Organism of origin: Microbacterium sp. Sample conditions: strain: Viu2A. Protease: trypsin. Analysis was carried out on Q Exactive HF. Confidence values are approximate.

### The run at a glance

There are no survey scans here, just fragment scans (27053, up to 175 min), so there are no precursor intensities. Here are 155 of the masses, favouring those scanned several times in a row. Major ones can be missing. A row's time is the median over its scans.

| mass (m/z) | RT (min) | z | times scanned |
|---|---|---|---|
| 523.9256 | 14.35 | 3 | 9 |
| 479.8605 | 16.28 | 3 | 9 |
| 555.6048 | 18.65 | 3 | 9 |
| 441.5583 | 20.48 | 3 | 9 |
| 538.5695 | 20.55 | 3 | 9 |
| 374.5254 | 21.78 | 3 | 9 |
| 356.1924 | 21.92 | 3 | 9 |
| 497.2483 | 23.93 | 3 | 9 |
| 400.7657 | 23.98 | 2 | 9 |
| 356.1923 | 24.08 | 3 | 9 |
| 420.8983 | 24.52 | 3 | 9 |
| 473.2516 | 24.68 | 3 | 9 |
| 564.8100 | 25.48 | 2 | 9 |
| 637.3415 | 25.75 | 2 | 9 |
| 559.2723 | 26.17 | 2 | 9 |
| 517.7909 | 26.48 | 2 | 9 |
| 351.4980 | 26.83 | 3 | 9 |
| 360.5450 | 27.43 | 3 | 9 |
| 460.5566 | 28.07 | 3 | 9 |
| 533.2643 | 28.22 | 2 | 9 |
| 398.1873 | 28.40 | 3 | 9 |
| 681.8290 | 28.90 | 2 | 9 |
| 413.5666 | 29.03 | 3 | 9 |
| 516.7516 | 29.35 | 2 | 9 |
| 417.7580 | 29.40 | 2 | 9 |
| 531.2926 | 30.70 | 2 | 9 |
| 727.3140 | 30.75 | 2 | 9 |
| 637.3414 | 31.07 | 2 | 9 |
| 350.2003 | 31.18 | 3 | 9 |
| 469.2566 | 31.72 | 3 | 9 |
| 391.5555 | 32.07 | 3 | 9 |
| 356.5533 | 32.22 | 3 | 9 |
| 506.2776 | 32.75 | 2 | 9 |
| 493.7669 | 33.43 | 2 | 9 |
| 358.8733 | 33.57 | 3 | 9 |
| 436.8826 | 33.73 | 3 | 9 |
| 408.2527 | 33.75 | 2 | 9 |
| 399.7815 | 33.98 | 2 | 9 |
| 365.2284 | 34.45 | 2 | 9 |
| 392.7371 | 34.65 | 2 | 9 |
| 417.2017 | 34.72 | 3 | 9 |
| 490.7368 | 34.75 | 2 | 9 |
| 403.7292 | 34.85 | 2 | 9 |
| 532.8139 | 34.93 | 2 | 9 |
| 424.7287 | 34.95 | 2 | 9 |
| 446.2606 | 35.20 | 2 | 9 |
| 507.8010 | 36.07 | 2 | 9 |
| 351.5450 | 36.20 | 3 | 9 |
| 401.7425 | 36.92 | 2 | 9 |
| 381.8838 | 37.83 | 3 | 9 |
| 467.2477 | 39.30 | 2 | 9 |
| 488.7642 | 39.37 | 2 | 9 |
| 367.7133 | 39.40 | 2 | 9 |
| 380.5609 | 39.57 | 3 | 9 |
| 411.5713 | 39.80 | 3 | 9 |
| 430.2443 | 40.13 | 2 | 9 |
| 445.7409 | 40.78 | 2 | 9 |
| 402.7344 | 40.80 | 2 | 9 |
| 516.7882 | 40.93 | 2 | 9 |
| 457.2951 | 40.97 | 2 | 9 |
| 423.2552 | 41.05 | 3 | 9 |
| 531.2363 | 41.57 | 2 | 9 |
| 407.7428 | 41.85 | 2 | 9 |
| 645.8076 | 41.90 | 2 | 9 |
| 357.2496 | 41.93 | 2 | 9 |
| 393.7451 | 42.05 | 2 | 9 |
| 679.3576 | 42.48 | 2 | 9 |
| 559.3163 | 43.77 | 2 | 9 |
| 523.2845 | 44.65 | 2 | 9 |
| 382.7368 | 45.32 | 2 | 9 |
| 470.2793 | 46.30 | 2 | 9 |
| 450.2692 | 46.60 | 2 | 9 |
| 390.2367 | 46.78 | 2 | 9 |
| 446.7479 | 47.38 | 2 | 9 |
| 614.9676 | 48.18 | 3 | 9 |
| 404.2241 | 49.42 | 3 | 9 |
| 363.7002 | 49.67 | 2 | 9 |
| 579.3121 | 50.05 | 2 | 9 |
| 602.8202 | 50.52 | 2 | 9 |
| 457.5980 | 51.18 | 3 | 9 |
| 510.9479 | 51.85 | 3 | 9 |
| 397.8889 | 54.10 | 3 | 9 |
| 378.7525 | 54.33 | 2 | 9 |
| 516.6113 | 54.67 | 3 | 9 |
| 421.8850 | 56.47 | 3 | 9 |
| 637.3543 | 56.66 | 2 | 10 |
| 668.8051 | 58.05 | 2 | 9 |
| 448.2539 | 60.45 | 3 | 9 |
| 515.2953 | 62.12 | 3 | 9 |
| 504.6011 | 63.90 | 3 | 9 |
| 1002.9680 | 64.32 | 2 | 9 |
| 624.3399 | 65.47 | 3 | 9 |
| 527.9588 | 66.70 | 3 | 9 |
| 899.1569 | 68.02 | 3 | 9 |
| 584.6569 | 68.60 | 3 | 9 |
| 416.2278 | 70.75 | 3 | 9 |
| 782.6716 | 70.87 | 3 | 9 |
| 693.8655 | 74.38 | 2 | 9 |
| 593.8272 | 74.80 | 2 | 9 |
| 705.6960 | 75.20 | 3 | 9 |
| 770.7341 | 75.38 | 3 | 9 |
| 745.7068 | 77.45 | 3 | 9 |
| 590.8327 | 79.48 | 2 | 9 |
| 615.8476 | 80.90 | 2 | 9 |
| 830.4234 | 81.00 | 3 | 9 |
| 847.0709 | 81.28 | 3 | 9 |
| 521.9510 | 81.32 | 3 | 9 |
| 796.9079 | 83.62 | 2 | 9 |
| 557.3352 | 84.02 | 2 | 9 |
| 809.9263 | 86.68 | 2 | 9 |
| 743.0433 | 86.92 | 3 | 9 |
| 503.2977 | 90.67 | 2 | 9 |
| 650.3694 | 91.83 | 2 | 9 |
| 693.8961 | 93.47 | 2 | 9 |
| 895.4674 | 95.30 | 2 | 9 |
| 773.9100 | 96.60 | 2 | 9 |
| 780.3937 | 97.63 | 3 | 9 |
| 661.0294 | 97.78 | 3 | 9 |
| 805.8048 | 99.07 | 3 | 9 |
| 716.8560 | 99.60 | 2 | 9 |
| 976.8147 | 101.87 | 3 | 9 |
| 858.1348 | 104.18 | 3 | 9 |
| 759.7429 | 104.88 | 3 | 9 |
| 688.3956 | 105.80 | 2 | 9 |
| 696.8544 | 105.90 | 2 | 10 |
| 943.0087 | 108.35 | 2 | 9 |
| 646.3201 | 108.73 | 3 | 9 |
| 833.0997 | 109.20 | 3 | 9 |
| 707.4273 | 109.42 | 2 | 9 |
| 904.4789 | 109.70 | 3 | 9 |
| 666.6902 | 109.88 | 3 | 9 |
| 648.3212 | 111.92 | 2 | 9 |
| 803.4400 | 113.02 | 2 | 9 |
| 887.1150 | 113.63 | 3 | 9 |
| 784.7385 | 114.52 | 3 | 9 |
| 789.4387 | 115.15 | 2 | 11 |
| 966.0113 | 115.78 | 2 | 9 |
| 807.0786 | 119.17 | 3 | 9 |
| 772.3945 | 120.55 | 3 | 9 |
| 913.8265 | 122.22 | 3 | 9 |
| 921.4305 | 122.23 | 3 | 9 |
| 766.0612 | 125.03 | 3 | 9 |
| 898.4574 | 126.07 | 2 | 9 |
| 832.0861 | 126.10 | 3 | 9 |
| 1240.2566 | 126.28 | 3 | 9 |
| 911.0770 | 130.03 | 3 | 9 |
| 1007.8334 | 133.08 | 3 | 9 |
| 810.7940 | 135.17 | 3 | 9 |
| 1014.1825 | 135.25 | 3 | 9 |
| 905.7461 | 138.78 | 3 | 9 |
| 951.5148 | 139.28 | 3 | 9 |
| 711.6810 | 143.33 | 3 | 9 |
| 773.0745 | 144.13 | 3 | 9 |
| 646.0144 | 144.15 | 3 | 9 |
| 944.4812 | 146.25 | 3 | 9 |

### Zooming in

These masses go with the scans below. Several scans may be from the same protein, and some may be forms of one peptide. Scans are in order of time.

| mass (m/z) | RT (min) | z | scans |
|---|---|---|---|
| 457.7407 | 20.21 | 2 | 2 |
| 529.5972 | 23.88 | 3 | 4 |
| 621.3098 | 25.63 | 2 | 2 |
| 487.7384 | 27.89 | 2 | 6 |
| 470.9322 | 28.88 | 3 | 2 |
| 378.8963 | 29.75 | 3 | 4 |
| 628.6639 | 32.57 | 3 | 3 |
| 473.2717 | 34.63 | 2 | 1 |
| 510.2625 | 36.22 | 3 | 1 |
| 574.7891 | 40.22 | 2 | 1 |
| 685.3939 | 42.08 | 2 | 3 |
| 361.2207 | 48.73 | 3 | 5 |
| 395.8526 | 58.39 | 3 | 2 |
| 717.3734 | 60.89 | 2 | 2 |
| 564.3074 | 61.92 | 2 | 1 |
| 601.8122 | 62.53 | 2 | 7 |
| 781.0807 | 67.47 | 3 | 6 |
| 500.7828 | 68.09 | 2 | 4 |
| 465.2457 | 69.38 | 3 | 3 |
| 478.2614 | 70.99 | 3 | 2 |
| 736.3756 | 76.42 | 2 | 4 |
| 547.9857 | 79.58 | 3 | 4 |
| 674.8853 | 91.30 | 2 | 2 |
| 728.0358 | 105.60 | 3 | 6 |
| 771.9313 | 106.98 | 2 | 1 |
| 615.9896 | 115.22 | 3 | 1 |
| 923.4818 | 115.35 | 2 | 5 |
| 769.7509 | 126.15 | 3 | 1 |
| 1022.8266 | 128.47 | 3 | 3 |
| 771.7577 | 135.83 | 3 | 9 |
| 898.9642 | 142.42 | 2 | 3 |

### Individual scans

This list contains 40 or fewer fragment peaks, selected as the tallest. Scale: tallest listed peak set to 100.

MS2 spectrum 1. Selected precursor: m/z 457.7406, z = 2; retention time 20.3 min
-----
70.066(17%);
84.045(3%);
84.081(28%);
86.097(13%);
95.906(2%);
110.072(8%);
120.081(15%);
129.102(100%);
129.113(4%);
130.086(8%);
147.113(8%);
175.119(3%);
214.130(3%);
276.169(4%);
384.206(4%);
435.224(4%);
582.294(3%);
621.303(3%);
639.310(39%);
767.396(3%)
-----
Putative IDs:
1. FKGFGGSSK (0.99)
Protein: Large ribosomal subunit protein bL31B (rpmE2, A0A4Y4B7S2, Microbacterium maritypicum)
Peak identities: 129.10 y1-H2O+; 639.31 y7+; 84.08 immonium K-NH3; 120.08 immonium F; 147.11 y1+; 130.09 y1-NH3+; 384.21 y8++; 276.17 b2+; 435.22 y5+; 767.40 y8+; 582.29 y6+; 621.30 y7-H2O+

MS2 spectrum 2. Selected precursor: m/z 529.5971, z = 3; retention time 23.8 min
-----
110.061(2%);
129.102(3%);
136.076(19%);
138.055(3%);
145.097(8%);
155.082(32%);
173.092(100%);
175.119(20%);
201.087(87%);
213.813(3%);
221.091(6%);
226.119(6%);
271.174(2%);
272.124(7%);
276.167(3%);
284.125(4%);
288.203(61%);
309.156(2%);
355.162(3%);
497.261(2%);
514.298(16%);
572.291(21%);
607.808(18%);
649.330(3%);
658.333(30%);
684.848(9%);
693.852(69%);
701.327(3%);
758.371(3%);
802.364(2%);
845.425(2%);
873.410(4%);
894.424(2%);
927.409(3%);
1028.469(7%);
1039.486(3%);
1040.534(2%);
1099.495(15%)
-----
Putative IDs:
1. AEATASGAEREPEIR (0.99)
Protein: Amidohydrolase (NMQ05_01775, A0ACD4B6Y9, Microbacterium maritypicum)
Peak identities: 173.09 a2+; 201.09 b2+; 693.85 y13++; 288.20 y2+; 658.33 y12++; 572.29 y10++; 175.12 y1+; 607.81 y11++; 514.30 y4+; 684.85 y13-H2O++; 272.12 b3+; 927.41 b10-NH3+; 355.16 b4-H2O+; 758.37 y14++; 649.33 y12-H2O++; 271.17 y2-NH3+

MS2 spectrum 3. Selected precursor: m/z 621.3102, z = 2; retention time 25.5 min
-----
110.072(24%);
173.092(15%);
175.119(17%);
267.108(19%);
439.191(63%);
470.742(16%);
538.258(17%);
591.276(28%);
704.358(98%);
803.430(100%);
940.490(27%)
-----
Putative IDs:
1. TAEHVIESAER (0.99)
Protein: Uncharacterized protein (MLI01_28570, A0A4Y4BB27, Microbacterium maritypicum)
Peak identities: 803.43 y7+; 704.36 y6+; 439.19 b4+; 591.28 y5+; 940.49 y8+; 110.07 immonium H; 267.11 EH internal; 538.26 b5+; 175.12 y1+; 470.74 y8++; 173.09 b2+

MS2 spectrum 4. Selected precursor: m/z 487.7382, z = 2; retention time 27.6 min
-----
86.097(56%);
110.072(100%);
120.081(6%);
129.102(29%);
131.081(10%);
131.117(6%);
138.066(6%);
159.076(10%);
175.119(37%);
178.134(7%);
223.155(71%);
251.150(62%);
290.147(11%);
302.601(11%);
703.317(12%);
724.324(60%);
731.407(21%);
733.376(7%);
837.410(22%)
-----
Putative IDs:
1. HLTGFEDR (0.99)
Protein: Chromosomal replication initiator protein DnaA (dnaA, A0ACD4B6B5, Microbacterium maritypicum)
Peak identities: 110.07 immonium H; 223.16 a2+; 251.15 b2+; 724.32 y6+; 86.10 immonium L/I; 175.12 y1+; 837.41 y7+; 290.15 y2+; 159.08 TG internal; 131.08 TG-CO internal; 120.08 immonium F

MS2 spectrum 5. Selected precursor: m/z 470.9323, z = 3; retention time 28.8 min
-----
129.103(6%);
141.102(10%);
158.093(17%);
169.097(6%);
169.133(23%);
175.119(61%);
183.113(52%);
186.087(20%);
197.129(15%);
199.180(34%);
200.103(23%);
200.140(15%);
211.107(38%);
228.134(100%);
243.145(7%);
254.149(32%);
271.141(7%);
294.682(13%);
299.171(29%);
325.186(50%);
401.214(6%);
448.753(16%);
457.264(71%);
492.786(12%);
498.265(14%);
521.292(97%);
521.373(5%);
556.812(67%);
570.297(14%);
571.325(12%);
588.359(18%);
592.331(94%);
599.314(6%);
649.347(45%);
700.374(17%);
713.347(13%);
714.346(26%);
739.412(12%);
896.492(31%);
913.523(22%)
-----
Putative IDs:
1. LNAAGAPVEGTVRR (0.99)
Protein: DtxR family transcriptional regulator (F6W70_04060, A0A4Y4B1N6, Microbacterium maritypicum)
Peak identities: 228.13 b2+; 521.29 y10++; 592.33 y12++; 457.26 y8++; 556.81 y11++; 175.12 y1+; 325.19 GAPV internal; 649.35 y13++; 211.11 b2-NH3+; 896.49 y8-NH3+; 299.17 b3+; 200.10 AAG internal; 169.13 PV-CO internal; 913.52 y8+; 186.09 NA internal; 588.36 y5+; 700.37 y6-NH3+; 158.09 y1-NH3+; 448.75 y8-NH3++; 197.13 PV internal; 200.14 a2+; 498.27 b6+; 294.68 y5++; 492.79 y9++; 571.33 y5-NH3+; 141.10 AP-CO internal; 271.14 AAGA internal; 169.10 AP internal

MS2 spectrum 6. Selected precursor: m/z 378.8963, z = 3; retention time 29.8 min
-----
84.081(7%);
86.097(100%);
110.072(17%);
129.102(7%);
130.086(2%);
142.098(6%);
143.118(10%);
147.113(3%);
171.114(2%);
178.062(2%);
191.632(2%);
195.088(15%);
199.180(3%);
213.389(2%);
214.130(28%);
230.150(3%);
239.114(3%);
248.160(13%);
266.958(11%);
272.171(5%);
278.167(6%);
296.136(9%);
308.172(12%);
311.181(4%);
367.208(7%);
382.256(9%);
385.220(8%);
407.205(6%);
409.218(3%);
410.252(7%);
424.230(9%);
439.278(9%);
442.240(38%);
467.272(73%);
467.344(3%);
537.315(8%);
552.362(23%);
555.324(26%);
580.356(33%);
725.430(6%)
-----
Putative IDs:
1. RGPVGLIGHTK (0.99)
Protein: ferredoxin--NADP(+) reductase (PWF71_13845, A0AAJ5SKX8, Microbacterium maritypicum)
Peak identities: 86.10 immonium L/I; 467.27 b5+; 442.24 y4+; 580.36 b6+; 214.13 b2+; 555.32 y5+; 552.36 a6+; 110.07 immonium H; 195.09 GH internal; 248.16 y2+; 308.17 IGH internal; 143.12 GL-CO internal; 296.14 GHT internal; 439.28 a5+; 382.26 a4+; 424.23 y4-H2O+; 537.32 y5-H2O+; 385.22 y3+; 367.21 y3-H2O+; 84.08 immonium K-NH3; 129.10 y1-H2O+; 410.25 b4+; 725.43 y7+; 278.17 y5++; 311.18 b3+; 239.11 HT internal; 230.15 y2-H2O+; 147.11 y1+; 409.22 IGHT internal; 171.11 GL internal; 130.09 y1-NH3+

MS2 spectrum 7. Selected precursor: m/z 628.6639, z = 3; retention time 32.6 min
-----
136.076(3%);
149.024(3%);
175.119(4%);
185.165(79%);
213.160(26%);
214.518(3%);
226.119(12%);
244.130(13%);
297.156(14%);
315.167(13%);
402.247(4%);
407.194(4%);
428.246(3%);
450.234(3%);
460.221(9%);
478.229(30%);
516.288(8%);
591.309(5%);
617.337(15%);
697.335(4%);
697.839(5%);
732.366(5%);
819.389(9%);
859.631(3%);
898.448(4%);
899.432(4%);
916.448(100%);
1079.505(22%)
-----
Putative IDs: unidentified

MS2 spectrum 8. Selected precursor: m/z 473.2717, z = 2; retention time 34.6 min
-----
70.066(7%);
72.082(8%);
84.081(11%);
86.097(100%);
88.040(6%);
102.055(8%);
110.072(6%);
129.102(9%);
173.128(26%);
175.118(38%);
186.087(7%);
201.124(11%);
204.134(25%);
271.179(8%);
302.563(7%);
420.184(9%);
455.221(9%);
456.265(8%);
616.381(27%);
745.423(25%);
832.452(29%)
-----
Putative IDs:
1. ISEGATLVR (0.99)
Protein: Endonuclease NucS (nucS, A0AAJ5VBD1, Microbacterium maritypicum)
Peak identities: 86.10 immonium L/I; 175.12 y1+; 832.45 y8+; 616.38 y6+; 173.13 a2+; 745.42 y7+; 201.12 b2+; 102.06 immonium E; 72.08 immonium V; 271.18 y5-H2O++

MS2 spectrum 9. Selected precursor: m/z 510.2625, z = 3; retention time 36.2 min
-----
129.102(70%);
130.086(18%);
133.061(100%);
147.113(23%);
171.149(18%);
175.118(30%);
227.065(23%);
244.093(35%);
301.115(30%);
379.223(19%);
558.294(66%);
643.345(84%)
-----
Putative IDs:
1. DQGIATADSERPLR (0.90)
Protein: UDP-glucose 4-epimerase (MLI01_29230, A0A4Y4B8C2, Microbacterium maritypicum)
Peak identities: 643.35 y12++; 558.29 y10++; 244.09 b2+; 301.12 b3+; 175.12 y1+; 227.07 b2-NH3+; 379.22 y6++

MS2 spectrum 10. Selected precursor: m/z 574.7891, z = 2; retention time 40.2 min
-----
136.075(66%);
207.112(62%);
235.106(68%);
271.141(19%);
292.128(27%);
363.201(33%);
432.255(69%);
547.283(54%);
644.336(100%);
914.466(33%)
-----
Putative IDs:
1. YAGVNPN(+0.98)GSLR (0.98)
Protein: Phosphoribosylformylglycinamidine synthase subunit PurQ (purQ, A0A4Y4B8N4, Microbacterium maritypicum)
Peak identities: 644.34 y6+; 432.26 y4+; 235.11 b2+; 136.08 immonium Y; 207.11 a2+; 547.28 y5+; 914.47 y9+; 292.13 b3+; 271.14 GVN internal

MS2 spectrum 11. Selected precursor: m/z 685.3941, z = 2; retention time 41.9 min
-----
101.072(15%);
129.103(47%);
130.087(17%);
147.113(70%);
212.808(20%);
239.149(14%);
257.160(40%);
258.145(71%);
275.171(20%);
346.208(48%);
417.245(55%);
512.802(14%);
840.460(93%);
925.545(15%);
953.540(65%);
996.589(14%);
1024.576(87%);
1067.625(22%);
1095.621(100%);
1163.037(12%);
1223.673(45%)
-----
Putative IDs:
1. LVRAEAEAIAAQK (0.90)
Protein: Small ribosomal subunit protein uS5 (rpsE, A0A4Y4B1K9, Microbacterium maritypicum)
Peak identities: 1095.62 b11+; 840.46 b8+; 1024.58 b10+; 258.15 y2-NH3+; 147.11 y1+; 953.54 b9+; 417.25 y4+; 346.21 y3+; 129.10 y1-H2O+; 1223.67 b12+; 257.16 y2-H2O+; 1067.63 a11+; 275.17 y2+; 130.09 y1-NH3+; 101.07 immonium Q; 925.55 a9+; 996.59 a10+

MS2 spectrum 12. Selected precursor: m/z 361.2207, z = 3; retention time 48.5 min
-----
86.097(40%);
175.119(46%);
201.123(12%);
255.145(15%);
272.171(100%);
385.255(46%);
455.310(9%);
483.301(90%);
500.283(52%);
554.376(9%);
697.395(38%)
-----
Putative IDs:
1. LSALPVEVPR with an M+1 precursor (0.90)
Peak identities: 272.17 y2+; 500.28 y4+; 175.12 y1+; 86.10 immonium L/I; 255.15 y2-NH3+; 201.12 b2+

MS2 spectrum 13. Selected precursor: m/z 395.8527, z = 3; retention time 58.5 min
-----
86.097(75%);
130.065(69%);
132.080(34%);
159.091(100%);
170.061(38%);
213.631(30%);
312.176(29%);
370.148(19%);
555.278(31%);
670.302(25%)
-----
Putative IDs:
1. WTDLDGWHR (0.90)
Protein: ferredoxin--NADP(+) reductase (PWF71_13845, A0AAJ5SKX8, Microbacterium maritypicum)
Peak identities: 159.09 immonium W; 86.10 immonium L/I; 555.28 y4+; 312.18 y2+; 670.30 y5+

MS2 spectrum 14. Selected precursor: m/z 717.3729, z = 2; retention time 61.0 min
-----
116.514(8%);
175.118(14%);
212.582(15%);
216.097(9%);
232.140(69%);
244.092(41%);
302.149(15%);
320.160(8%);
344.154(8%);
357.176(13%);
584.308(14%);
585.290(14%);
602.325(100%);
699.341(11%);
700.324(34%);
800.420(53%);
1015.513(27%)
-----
Putative IDs:
1. AFTVSQPDTLAAGR (0.90)
Protein: Aminotransferase class V-fold PLP-dependent enzyme (PWF71_11340, A0AAJ5V9N8, Microbacterium maritypicum)
Peak identities: 232.14 y2+; 800.42 y8+; 1015.51 y10+; 302.15 b3-H2O+; 175.12 y1+; 216.10 SQ internal; 320.16 b3+

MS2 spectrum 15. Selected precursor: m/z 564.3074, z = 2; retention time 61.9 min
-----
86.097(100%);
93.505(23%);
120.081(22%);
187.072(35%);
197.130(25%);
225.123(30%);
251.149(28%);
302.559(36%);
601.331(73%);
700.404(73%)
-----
Putative IDs:
1. DALQVTPLDR (0.90)
Protein: TatD family hydrolase (PWF71_11905, A0AAJ5SHN1, Microbacterium maritypicum)
Peak identities: 86.10 immonium L/I; 601.33 y5+; 700.40 y6+; 187.07 b2+

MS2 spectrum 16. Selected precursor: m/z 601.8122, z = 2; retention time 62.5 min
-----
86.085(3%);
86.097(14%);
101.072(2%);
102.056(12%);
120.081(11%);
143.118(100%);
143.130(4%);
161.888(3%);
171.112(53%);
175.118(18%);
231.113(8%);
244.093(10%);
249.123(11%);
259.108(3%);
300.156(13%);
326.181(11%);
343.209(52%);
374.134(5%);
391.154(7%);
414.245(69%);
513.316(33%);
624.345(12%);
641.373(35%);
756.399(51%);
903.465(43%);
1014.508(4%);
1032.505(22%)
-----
Putative IDs:
1. GLEFDQVAPAR (0.99)
Protein: Small ribosomal subunit protein uS5 (rpsE, A0A4Y4B1K9, Microbacterium maritypicum)
Peak identities: 143.12 a2+; 414.25 y4+; 171.11 b2+; 343.21 y3+; 756.40 y7+; 903.47 y8+; 641.37 y6+; 513.32 y5+; 1032.51 y9+; 175.12 y1+; 86.10 immonium L/I; 300.16 b3+; 102.06 immonium E; 624.35 y6-NH3+; 120.08 immonium F; 326.18 y3-NH3+; 244.09 DQ internal; 1014.51 y9-H2O+; 101.07 immonium Q

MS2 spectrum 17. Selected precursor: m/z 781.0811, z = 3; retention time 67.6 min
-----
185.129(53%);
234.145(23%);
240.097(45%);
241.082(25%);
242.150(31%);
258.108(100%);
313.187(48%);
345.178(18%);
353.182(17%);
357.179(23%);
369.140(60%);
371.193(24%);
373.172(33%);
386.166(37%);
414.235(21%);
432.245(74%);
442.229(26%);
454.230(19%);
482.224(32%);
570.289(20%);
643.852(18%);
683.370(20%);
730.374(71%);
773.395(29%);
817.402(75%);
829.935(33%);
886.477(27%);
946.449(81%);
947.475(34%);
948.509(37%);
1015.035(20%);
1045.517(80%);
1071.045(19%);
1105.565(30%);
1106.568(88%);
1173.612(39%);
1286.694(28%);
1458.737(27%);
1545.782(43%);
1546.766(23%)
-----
Putative IDs:
1. ALQEQIISGDIKVESPNSPTSK (0.99)
Protein: BMP family ABC transporter substrate-binding protein (NMQ05_06230, A0ACD4B9L2, Microbacterium maritypicum)
Peak identities: 258.11 QE internal; 946.45 y9+; 1045.52 y10+; 817.40 y8+; 432.25 y4+; 730.37 y7+; 185.13 b2+; 313.19 b3+; 240.10 QE-H2O internal; 1545.78 y15+; 1173.61 y11+; 386.17 QEQ internal; 829.94 y16++; 373.17 ISGD internal; 242.15 LQ internal; 773.40 y15++; 1286.69 y12+; 886.48 y17++; 1458.74 y14+; 442.23 b4+; 371.19 LQE internal; 234.15 y2+; 357.18 y7-NH3++; 414.24 y4-H2O+; 1015.04 y19++; 683.37 b6+; 570.29 b5+; 643.85 y12++; 353.18 LQE-H2O internal

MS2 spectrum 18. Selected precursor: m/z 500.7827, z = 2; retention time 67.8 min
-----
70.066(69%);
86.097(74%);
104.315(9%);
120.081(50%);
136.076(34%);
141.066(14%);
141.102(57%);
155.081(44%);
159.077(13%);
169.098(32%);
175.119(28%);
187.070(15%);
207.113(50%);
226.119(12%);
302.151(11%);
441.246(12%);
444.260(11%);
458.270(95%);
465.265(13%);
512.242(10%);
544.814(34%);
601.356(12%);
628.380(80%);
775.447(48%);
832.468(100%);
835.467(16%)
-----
Putative IDs:
1. APGFGIPSVR (0.99)
Protein: Pyruvate dehydrogenase E1 component alpha subunit (MLI01_08530, A0A4Y4B2K8, Microbacterium maritypicum)
Peak identities: 832.47 y8+; 458.27 y4+; 628.38 y6+; 86.10 immonium L/I; 70.07 immonium P; 141.10 a2+; 120.08 immonium F; 775.45 y7+; 155.08 PG internal; 169.10 b2+; 175.12 y1+; 465.27 y9++; 441.25 y4-NH3+; 226.12 b3+; 302.15 PGF internal

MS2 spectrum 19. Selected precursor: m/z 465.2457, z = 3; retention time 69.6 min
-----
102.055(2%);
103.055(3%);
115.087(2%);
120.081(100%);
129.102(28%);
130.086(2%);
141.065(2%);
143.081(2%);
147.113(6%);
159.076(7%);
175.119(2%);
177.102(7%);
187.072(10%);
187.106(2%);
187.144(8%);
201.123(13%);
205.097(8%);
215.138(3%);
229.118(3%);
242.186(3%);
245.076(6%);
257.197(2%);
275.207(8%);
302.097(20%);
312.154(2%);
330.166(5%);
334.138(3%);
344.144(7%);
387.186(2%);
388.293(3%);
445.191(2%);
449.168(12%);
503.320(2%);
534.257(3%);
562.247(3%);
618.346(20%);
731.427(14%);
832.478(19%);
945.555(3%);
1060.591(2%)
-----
Putative IDs:
1. FGEDITLDDLKK (0.99)
Protein: ferredoxin--NADP(+) reductase (PWF71_13845, A0AAJ5SKX8, Microbacterium maritypicum)
Peak identities: 120.08 immonium F; 129.10 y1-H2O+; 302.10 GED internal; 618.35 y5+; 832.48 y7+; 731.43 y6+; 201.12 DI-CO internal; 449.17 b4+; 187.07 GE internal; 275.21 y2+; 205.10 b2+; 187.14 IT-CO internal; 177.10 a2+; 159.08 GE-CO internal; 344.14 LDD internal; 147.11 y1+; 245.08 ED internal; 330.17 DIT internal; 534.26 a5+; 215.14 IT internal; 229.12 DI internal; 388.29 y3+; 334.14 b3+; 562.25 b5+; 945.56 y8+; 242.19 LK internal; 130.09 y1-NH3+; 1060.59 y9+; 102.06 immonium E; 503.32 y4+; 445.19 TLDD internal; 257.20 y2-H2O+; 312.15 DIT-H2O internal

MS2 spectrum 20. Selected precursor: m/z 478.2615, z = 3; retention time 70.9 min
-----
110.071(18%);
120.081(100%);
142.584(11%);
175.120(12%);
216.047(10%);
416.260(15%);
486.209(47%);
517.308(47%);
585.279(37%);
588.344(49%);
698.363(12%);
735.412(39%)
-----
Putative IDs:
1. HYNAVIFATGAIR (0.99)
Protein: ferredoxin--NADP(+) reductase (PWF71_13845, A0AAJ5SKX8, Microbacterium maritypicum)
Peak identities: 120.08 immonium F; 588.34 y6+; 486.21 b4+; 517.31 y5+; 735.41 y7+; 585.28 b5+; 110.07 immonium H; 416.26 y4+; 698.36 b6+; 175.12 y1+

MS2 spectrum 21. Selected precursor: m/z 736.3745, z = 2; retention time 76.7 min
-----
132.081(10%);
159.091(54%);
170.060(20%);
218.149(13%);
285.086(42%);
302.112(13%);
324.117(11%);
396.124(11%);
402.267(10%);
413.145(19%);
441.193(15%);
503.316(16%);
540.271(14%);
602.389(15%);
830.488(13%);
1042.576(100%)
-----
Putative IDs:
1. WDQPDVEVTAIAK (0.99)
Protein: a variant or close relative of Cytochrome c oxidase subunit II (coxB, A0ACD4B9L5, Microbacterium maritypicum)
Peak identities: 1042.58 y10+; 159.09 immonium W; 413.15 b3-NH3+; 503.32 y5+; 441.19 PDVE internal; 602.39 y6+; 218.15 y2+; 302.11 b2+; 830.49 y8+; 402.27 y4+

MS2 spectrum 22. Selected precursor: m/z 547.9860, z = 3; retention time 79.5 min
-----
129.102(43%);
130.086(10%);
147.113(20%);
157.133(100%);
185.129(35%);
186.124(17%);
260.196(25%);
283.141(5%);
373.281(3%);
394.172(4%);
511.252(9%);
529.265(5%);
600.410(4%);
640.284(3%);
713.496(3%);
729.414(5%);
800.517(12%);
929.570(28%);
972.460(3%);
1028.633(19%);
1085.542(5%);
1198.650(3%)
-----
Putative IDs:
1. ALEDGKVESLNLIIK (0.99)
Protein: Translation initiation factor IF-2 (infB, A0AAD4A005, Microbacterium maritypicum)
Peak identities: 157.13 a2+; 129.10 y1-H2O+; 185.13 b2+; 929.57 y8+; 260.20 y2+; 147.11 y1+; 1028.63 y9+; 186.12 GK internal; 800.52 y7+; 130.09 y1-NH3+; 729.41 y13++; 600.41 y5+; 713.50 y6+; 373.28 y3+

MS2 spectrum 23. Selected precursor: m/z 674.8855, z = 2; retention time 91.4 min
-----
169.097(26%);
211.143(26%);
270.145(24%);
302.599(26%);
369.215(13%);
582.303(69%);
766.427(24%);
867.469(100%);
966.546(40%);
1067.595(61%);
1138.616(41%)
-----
Putative IDs:
1. IPATVTALPFYR (0.99)
Protein: Aminomethyltransferase (gcvT, A0A4Y4B4X4, Microbacterium maritypicum)
Peak identities: 867.47 y7+; 582.30 y4+; 1067.60 y9+; 1138.62 y10+; 966.55 y8+; 169.10 PA internal; 211.14 b2+; 766.43 y6+; 270.15 PAT internal; 369.22 PATV internal

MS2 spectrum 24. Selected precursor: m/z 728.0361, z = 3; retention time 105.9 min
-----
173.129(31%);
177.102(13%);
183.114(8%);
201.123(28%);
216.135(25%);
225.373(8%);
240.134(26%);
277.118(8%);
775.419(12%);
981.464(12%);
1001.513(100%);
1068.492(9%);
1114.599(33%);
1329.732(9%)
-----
Putative IDs:
1. LSGFGDFESKLPEGLTDELK (0.90)
Protein: BMP family ABC transporter substrate-binding protein (NMQ05_06230, A0ACD4B9L2, Microbacterium maritypicum)
Peak identities: 1001.51 y9+; 1114.60 y10+; 173.13 a2+; 201.12 b2+; 240.13 b3-H2O+; 216.14 SK internal; 775.42 y7+; 1068.49 b10+; 1329.73 y12+; 277.12 FE internal; 183.11 b2-H2O+

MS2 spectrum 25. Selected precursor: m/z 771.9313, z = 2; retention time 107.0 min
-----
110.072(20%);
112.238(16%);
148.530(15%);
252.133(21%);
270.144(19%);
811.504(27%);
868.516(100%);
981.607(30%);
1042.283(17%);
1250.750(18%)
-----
Putative IDs:
1. EYPTAIGPVDLLVR (0.90)
Protein: Endonuclease NucS (nucS, A0AAJ5VBD1, Microbacterium maritypicum)
Peak identities: 868.52 y8+; 981.61 y9+; 811.50 y7+; 252.13 PTA-H2O internal; 270.14 PTA internal; 1250.75 y12+

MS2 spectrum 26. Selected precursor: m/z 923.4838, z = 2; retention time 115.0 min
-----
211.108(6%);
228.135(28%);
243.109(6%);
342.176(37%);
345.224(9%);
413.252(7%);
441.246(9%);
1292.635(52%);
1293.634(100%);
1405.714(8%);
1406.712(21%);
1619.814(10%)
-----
Putative IDs:
1. VQNVLPSMEAAFVDIGR (0.90)
Protein: Ribonuclease E (F6W70_09845, A0AAD3X5V5, Microbacterium maritypicum)
Peak identities: 1292.64 y12+; 342.18 b3+; 228.14 b2+; 441.25 b4+; 345.22 y3+; 1405.71 y13+; 413.25 a4+; 243.11 QN internal; 211.11 b2-NH3+

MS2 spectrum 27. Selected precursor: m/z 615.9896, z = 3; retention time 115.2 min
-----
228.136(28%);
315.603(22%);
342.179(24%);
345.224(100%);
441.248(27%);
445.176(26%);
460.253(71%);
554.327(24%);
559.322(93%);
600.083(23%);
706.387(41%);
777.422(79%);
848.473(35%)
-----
Same neutral mass as scan 26, at another charge and at about the same time. Recurring here: scan 26's b2+, b3+, b4+ and y3+.
Putative IDs:
1. VQNVLPSMEAAFVDIGR (0.99)
Protein: Ribonuclease E (F6W70_09845, A0AAD3X5V5, Microbacterium maritypicum)
Peak identities: 345.22 y3+; 559.32 y5+; 777.42 y7+; 460.25 y4+; 706.39 y6+; 848.47 y8+; 228.14 b2+; 441.25 b4+; 445.18 PSME internal; 554.33 b5+; 342.18 b3+

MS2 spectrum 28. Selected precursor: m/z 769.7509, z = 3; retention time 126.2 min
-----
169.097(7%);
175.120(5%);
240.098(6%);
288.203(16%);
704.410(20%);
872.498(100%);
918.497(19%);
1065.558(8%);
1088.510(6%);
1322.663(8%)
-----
Putative IDs:
1. KFDVSIDLFEQLPAPYGLVR (0.90)
Protein: ferredoxin--NADP(+) reductase (PWF71_13845, A0AAJ5SKX8, Microbacterium maritypicum)
Peak identities: 872.50 y8+; 704.41 y6+; 918.50 b8+; 1322.66 b11+; 1065.56 b9+; 169.10 PA internal; 175.12 y1+

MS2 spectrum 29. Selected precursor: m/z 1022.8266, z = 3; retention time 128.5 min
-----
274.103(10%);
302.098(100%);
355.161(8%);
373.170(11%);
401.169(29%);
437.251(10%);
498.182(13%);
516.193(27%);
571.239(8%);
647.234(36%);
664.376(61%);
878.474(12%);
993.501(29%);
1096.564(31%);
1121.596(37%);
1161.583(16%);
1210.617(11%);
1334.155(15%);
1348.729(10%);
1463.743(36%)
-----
Putative IDs: no reliable match

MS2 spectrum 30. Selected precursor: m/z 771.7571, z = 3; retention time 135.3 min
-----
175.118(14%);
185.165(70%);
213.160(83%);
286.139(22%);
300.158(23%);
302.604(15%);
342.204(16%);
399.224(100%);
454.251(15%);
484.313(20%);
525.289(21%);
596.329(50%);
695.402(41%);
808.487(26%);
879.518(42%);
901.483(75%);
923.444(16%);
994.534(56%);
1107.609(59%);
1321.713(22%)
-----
Putative IDs: unidentified

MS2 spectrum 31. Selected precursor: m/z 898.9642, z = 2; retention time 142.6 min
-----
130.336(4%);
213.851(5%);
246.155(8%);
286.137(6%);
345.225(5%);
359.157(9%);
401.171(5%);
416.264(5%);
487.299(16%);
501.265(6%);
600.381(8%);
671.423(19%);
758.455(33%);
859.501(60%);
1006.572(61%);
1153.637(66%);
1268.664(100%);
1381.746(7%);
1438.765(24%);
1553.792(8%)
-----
Putative IDs:
1. SGVDGLDFFTSAIAAVAR (0.99)
Protein: Phosphoribosylformylglycinamidine synthase subunit PurQ (purQ, A0A4Y4B8N4, Microbacterium maritypicum)
Peak identities: 1268.66 y12+; 1153.64 y11+; 1006.57 y10+; 859.50 y9+; 758.46 y8+; 1438.77 y14+; 671.42 y7+; 487.30 y5+; 359.16 b4+; 600.38 y6+; 246.16 y2+; 1553.79 y15+; 1381.75 y13+; 286.14 DGL internal; 416.26 y4+; 345.23 y3+

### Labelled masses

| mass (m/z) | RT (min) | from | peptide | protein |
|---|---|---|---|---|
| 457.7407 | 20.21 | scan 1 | FKGFGGSSK | rpmE2 |
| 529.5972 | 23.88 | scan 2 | AEATASGAEREPEIR | Amidohydrolase (A0ACD4B6Y9) |
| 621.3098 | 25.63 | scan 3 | TAEHVIESAER | Uncharacterized protein (A0A4Y4BB27) |
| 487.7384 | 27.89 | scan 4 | HLTGFEDR | dnaA |
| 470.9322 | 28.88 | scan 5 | LNAAGAPVEGTVRR | DtxR family transcriptional regulator (A0A4Y4B1N6) |
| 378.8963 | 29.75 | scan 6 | RGPVGLIGHTK | ferredoxin--NADP(+) reductase (A0AAJ5SKX8) |
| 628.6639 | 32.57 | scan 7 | no label | - |
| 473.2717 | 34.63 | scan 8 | ISEGATLVR | nucS |
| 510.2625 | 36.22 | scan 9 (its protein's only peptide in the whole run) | DQGIATADSERPLR | UDP-glucose 4-epimerase (A0A4Y4B8C2) (rests on one peptide) |
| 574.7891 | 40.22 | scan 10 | YAGVNPN(+0.98)GSLR | purQ |
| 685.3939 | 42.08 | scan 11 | LVRAEAEAIAAQK | rpsE |
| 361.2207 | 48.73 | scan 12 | LSALPVEVPR with an M+1 precursor | - |
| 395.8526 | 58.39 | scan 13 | WTDLDGWHR | ferredoxin--NADP(+) reductase (A0AAJ5SKX8) |
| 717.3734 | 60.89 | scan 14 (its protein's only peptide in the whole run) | AFTVSQPDTLAAGR | Aminotransferase class V-fold PLP-dependent enzyme (A0AAJ5V9N8) (rests on one peptide) |
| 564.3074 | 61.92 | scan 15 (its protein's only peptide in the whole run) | DALQVTPLDR | TatD family hydrolase (A0AAJ5SHN1) (rests on one peptide) |
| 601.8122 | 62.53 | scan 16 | GLEFDQVAPAR | rpsE |
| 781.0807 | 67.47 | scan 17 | ALQEQIISGDIKVESPNSPTSK | BMP family ABC transporter substrate-binding protein (A0ACD4B9L2) |
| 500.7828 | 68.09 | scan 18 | APGFGIPSVR | Pyruvate dehydrogenase E1 component alpha subunit (A0A4Y4B2K8) |
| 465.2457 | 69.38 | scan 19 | FGEDITLDDLKK | ferredoxin--NADP(+) reductase (A0AAJ5SKX8) |
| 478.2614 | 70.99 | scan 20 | HYNAVIFATGAIR | ferredoxin--NADP(+) reductase (A0AAJ5SKX8) |
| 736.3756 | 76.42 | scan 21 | WDQPDVEVTAIAK | a variant or close relative of coxB |
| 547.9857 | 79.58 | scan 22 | ALEDGKVESLNLIIK | infB |
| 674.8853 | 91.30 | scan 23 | IPATVTALPFYR | gcvT |
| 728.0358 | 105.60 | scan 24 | LSGFGDFESKLPEGLTDELK | BMP family ABC transporter substrate-binding protein (A0ACD4B9L2) |
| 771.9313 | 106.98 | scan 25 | EYPTAIGPVDLLVR | nucS |
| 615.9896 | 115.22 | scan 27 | VQNVLPSMEAAFVDIGR | Ribonuclease E (A0AAD3X5V5) |
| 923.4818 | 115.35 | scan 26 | VQNVLPSMEAAFVDIGR | Ribonuclease E (A0AAD3X5V5) |
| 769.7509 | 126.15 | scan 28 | KFDVSIDLFEQLPAPYGLVR | ferredoxin--NADP(+) reductase (A0AAJ5SKX8) |
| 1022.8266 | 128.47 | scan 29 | no label | - |
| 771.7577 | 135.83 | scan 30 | no label | - |
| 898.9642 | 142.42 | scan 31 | SGVDGLDFFTSAIAAVAR | purQ |

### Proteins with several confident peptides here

- Scans 6, 13, 19, 20 and 28: 5 peptides of ferredoxin--NADP(+) reductase (PWF71_13845, A0AAJ5SKX8, Microbacterium maritypicum). These scans cover residues 28-47, 81-105, 368-378 and 417-425 of its 457 residues.
- Scans 8 and 25: 2 peptides of Endonuclease NucS (nucS, A0AAJ5VBD1, Microbacterium maritypicum). These scans cover residues 126-134 and 136-149 of its 231 residues.
- Scans 10 and 31: 2 peptides of Phosphoribosylformylglycinamidine synthase subunit PurQ (purQ, A0A4Y4B8N4, Microbacterium maritypicum). These scans cover residues 168-178 and 215-232 of its 235 residues.
- Scans 11 and 16: 2 peptides of Small ribosomal subunit protein uS5 (rpsE, A0A4Y4B1K9, Microbacterium maritypicum). These scans cover residues 207-230 of its 233 residues.
- Scans 17 and 24: 2 peptides of BMP family ABC transporter substrate-binding protein (NMQ05_06230, A0ACD4B9L2, Microbacterium maritypicum). These scans cover residues 332-373 of its 373 residues.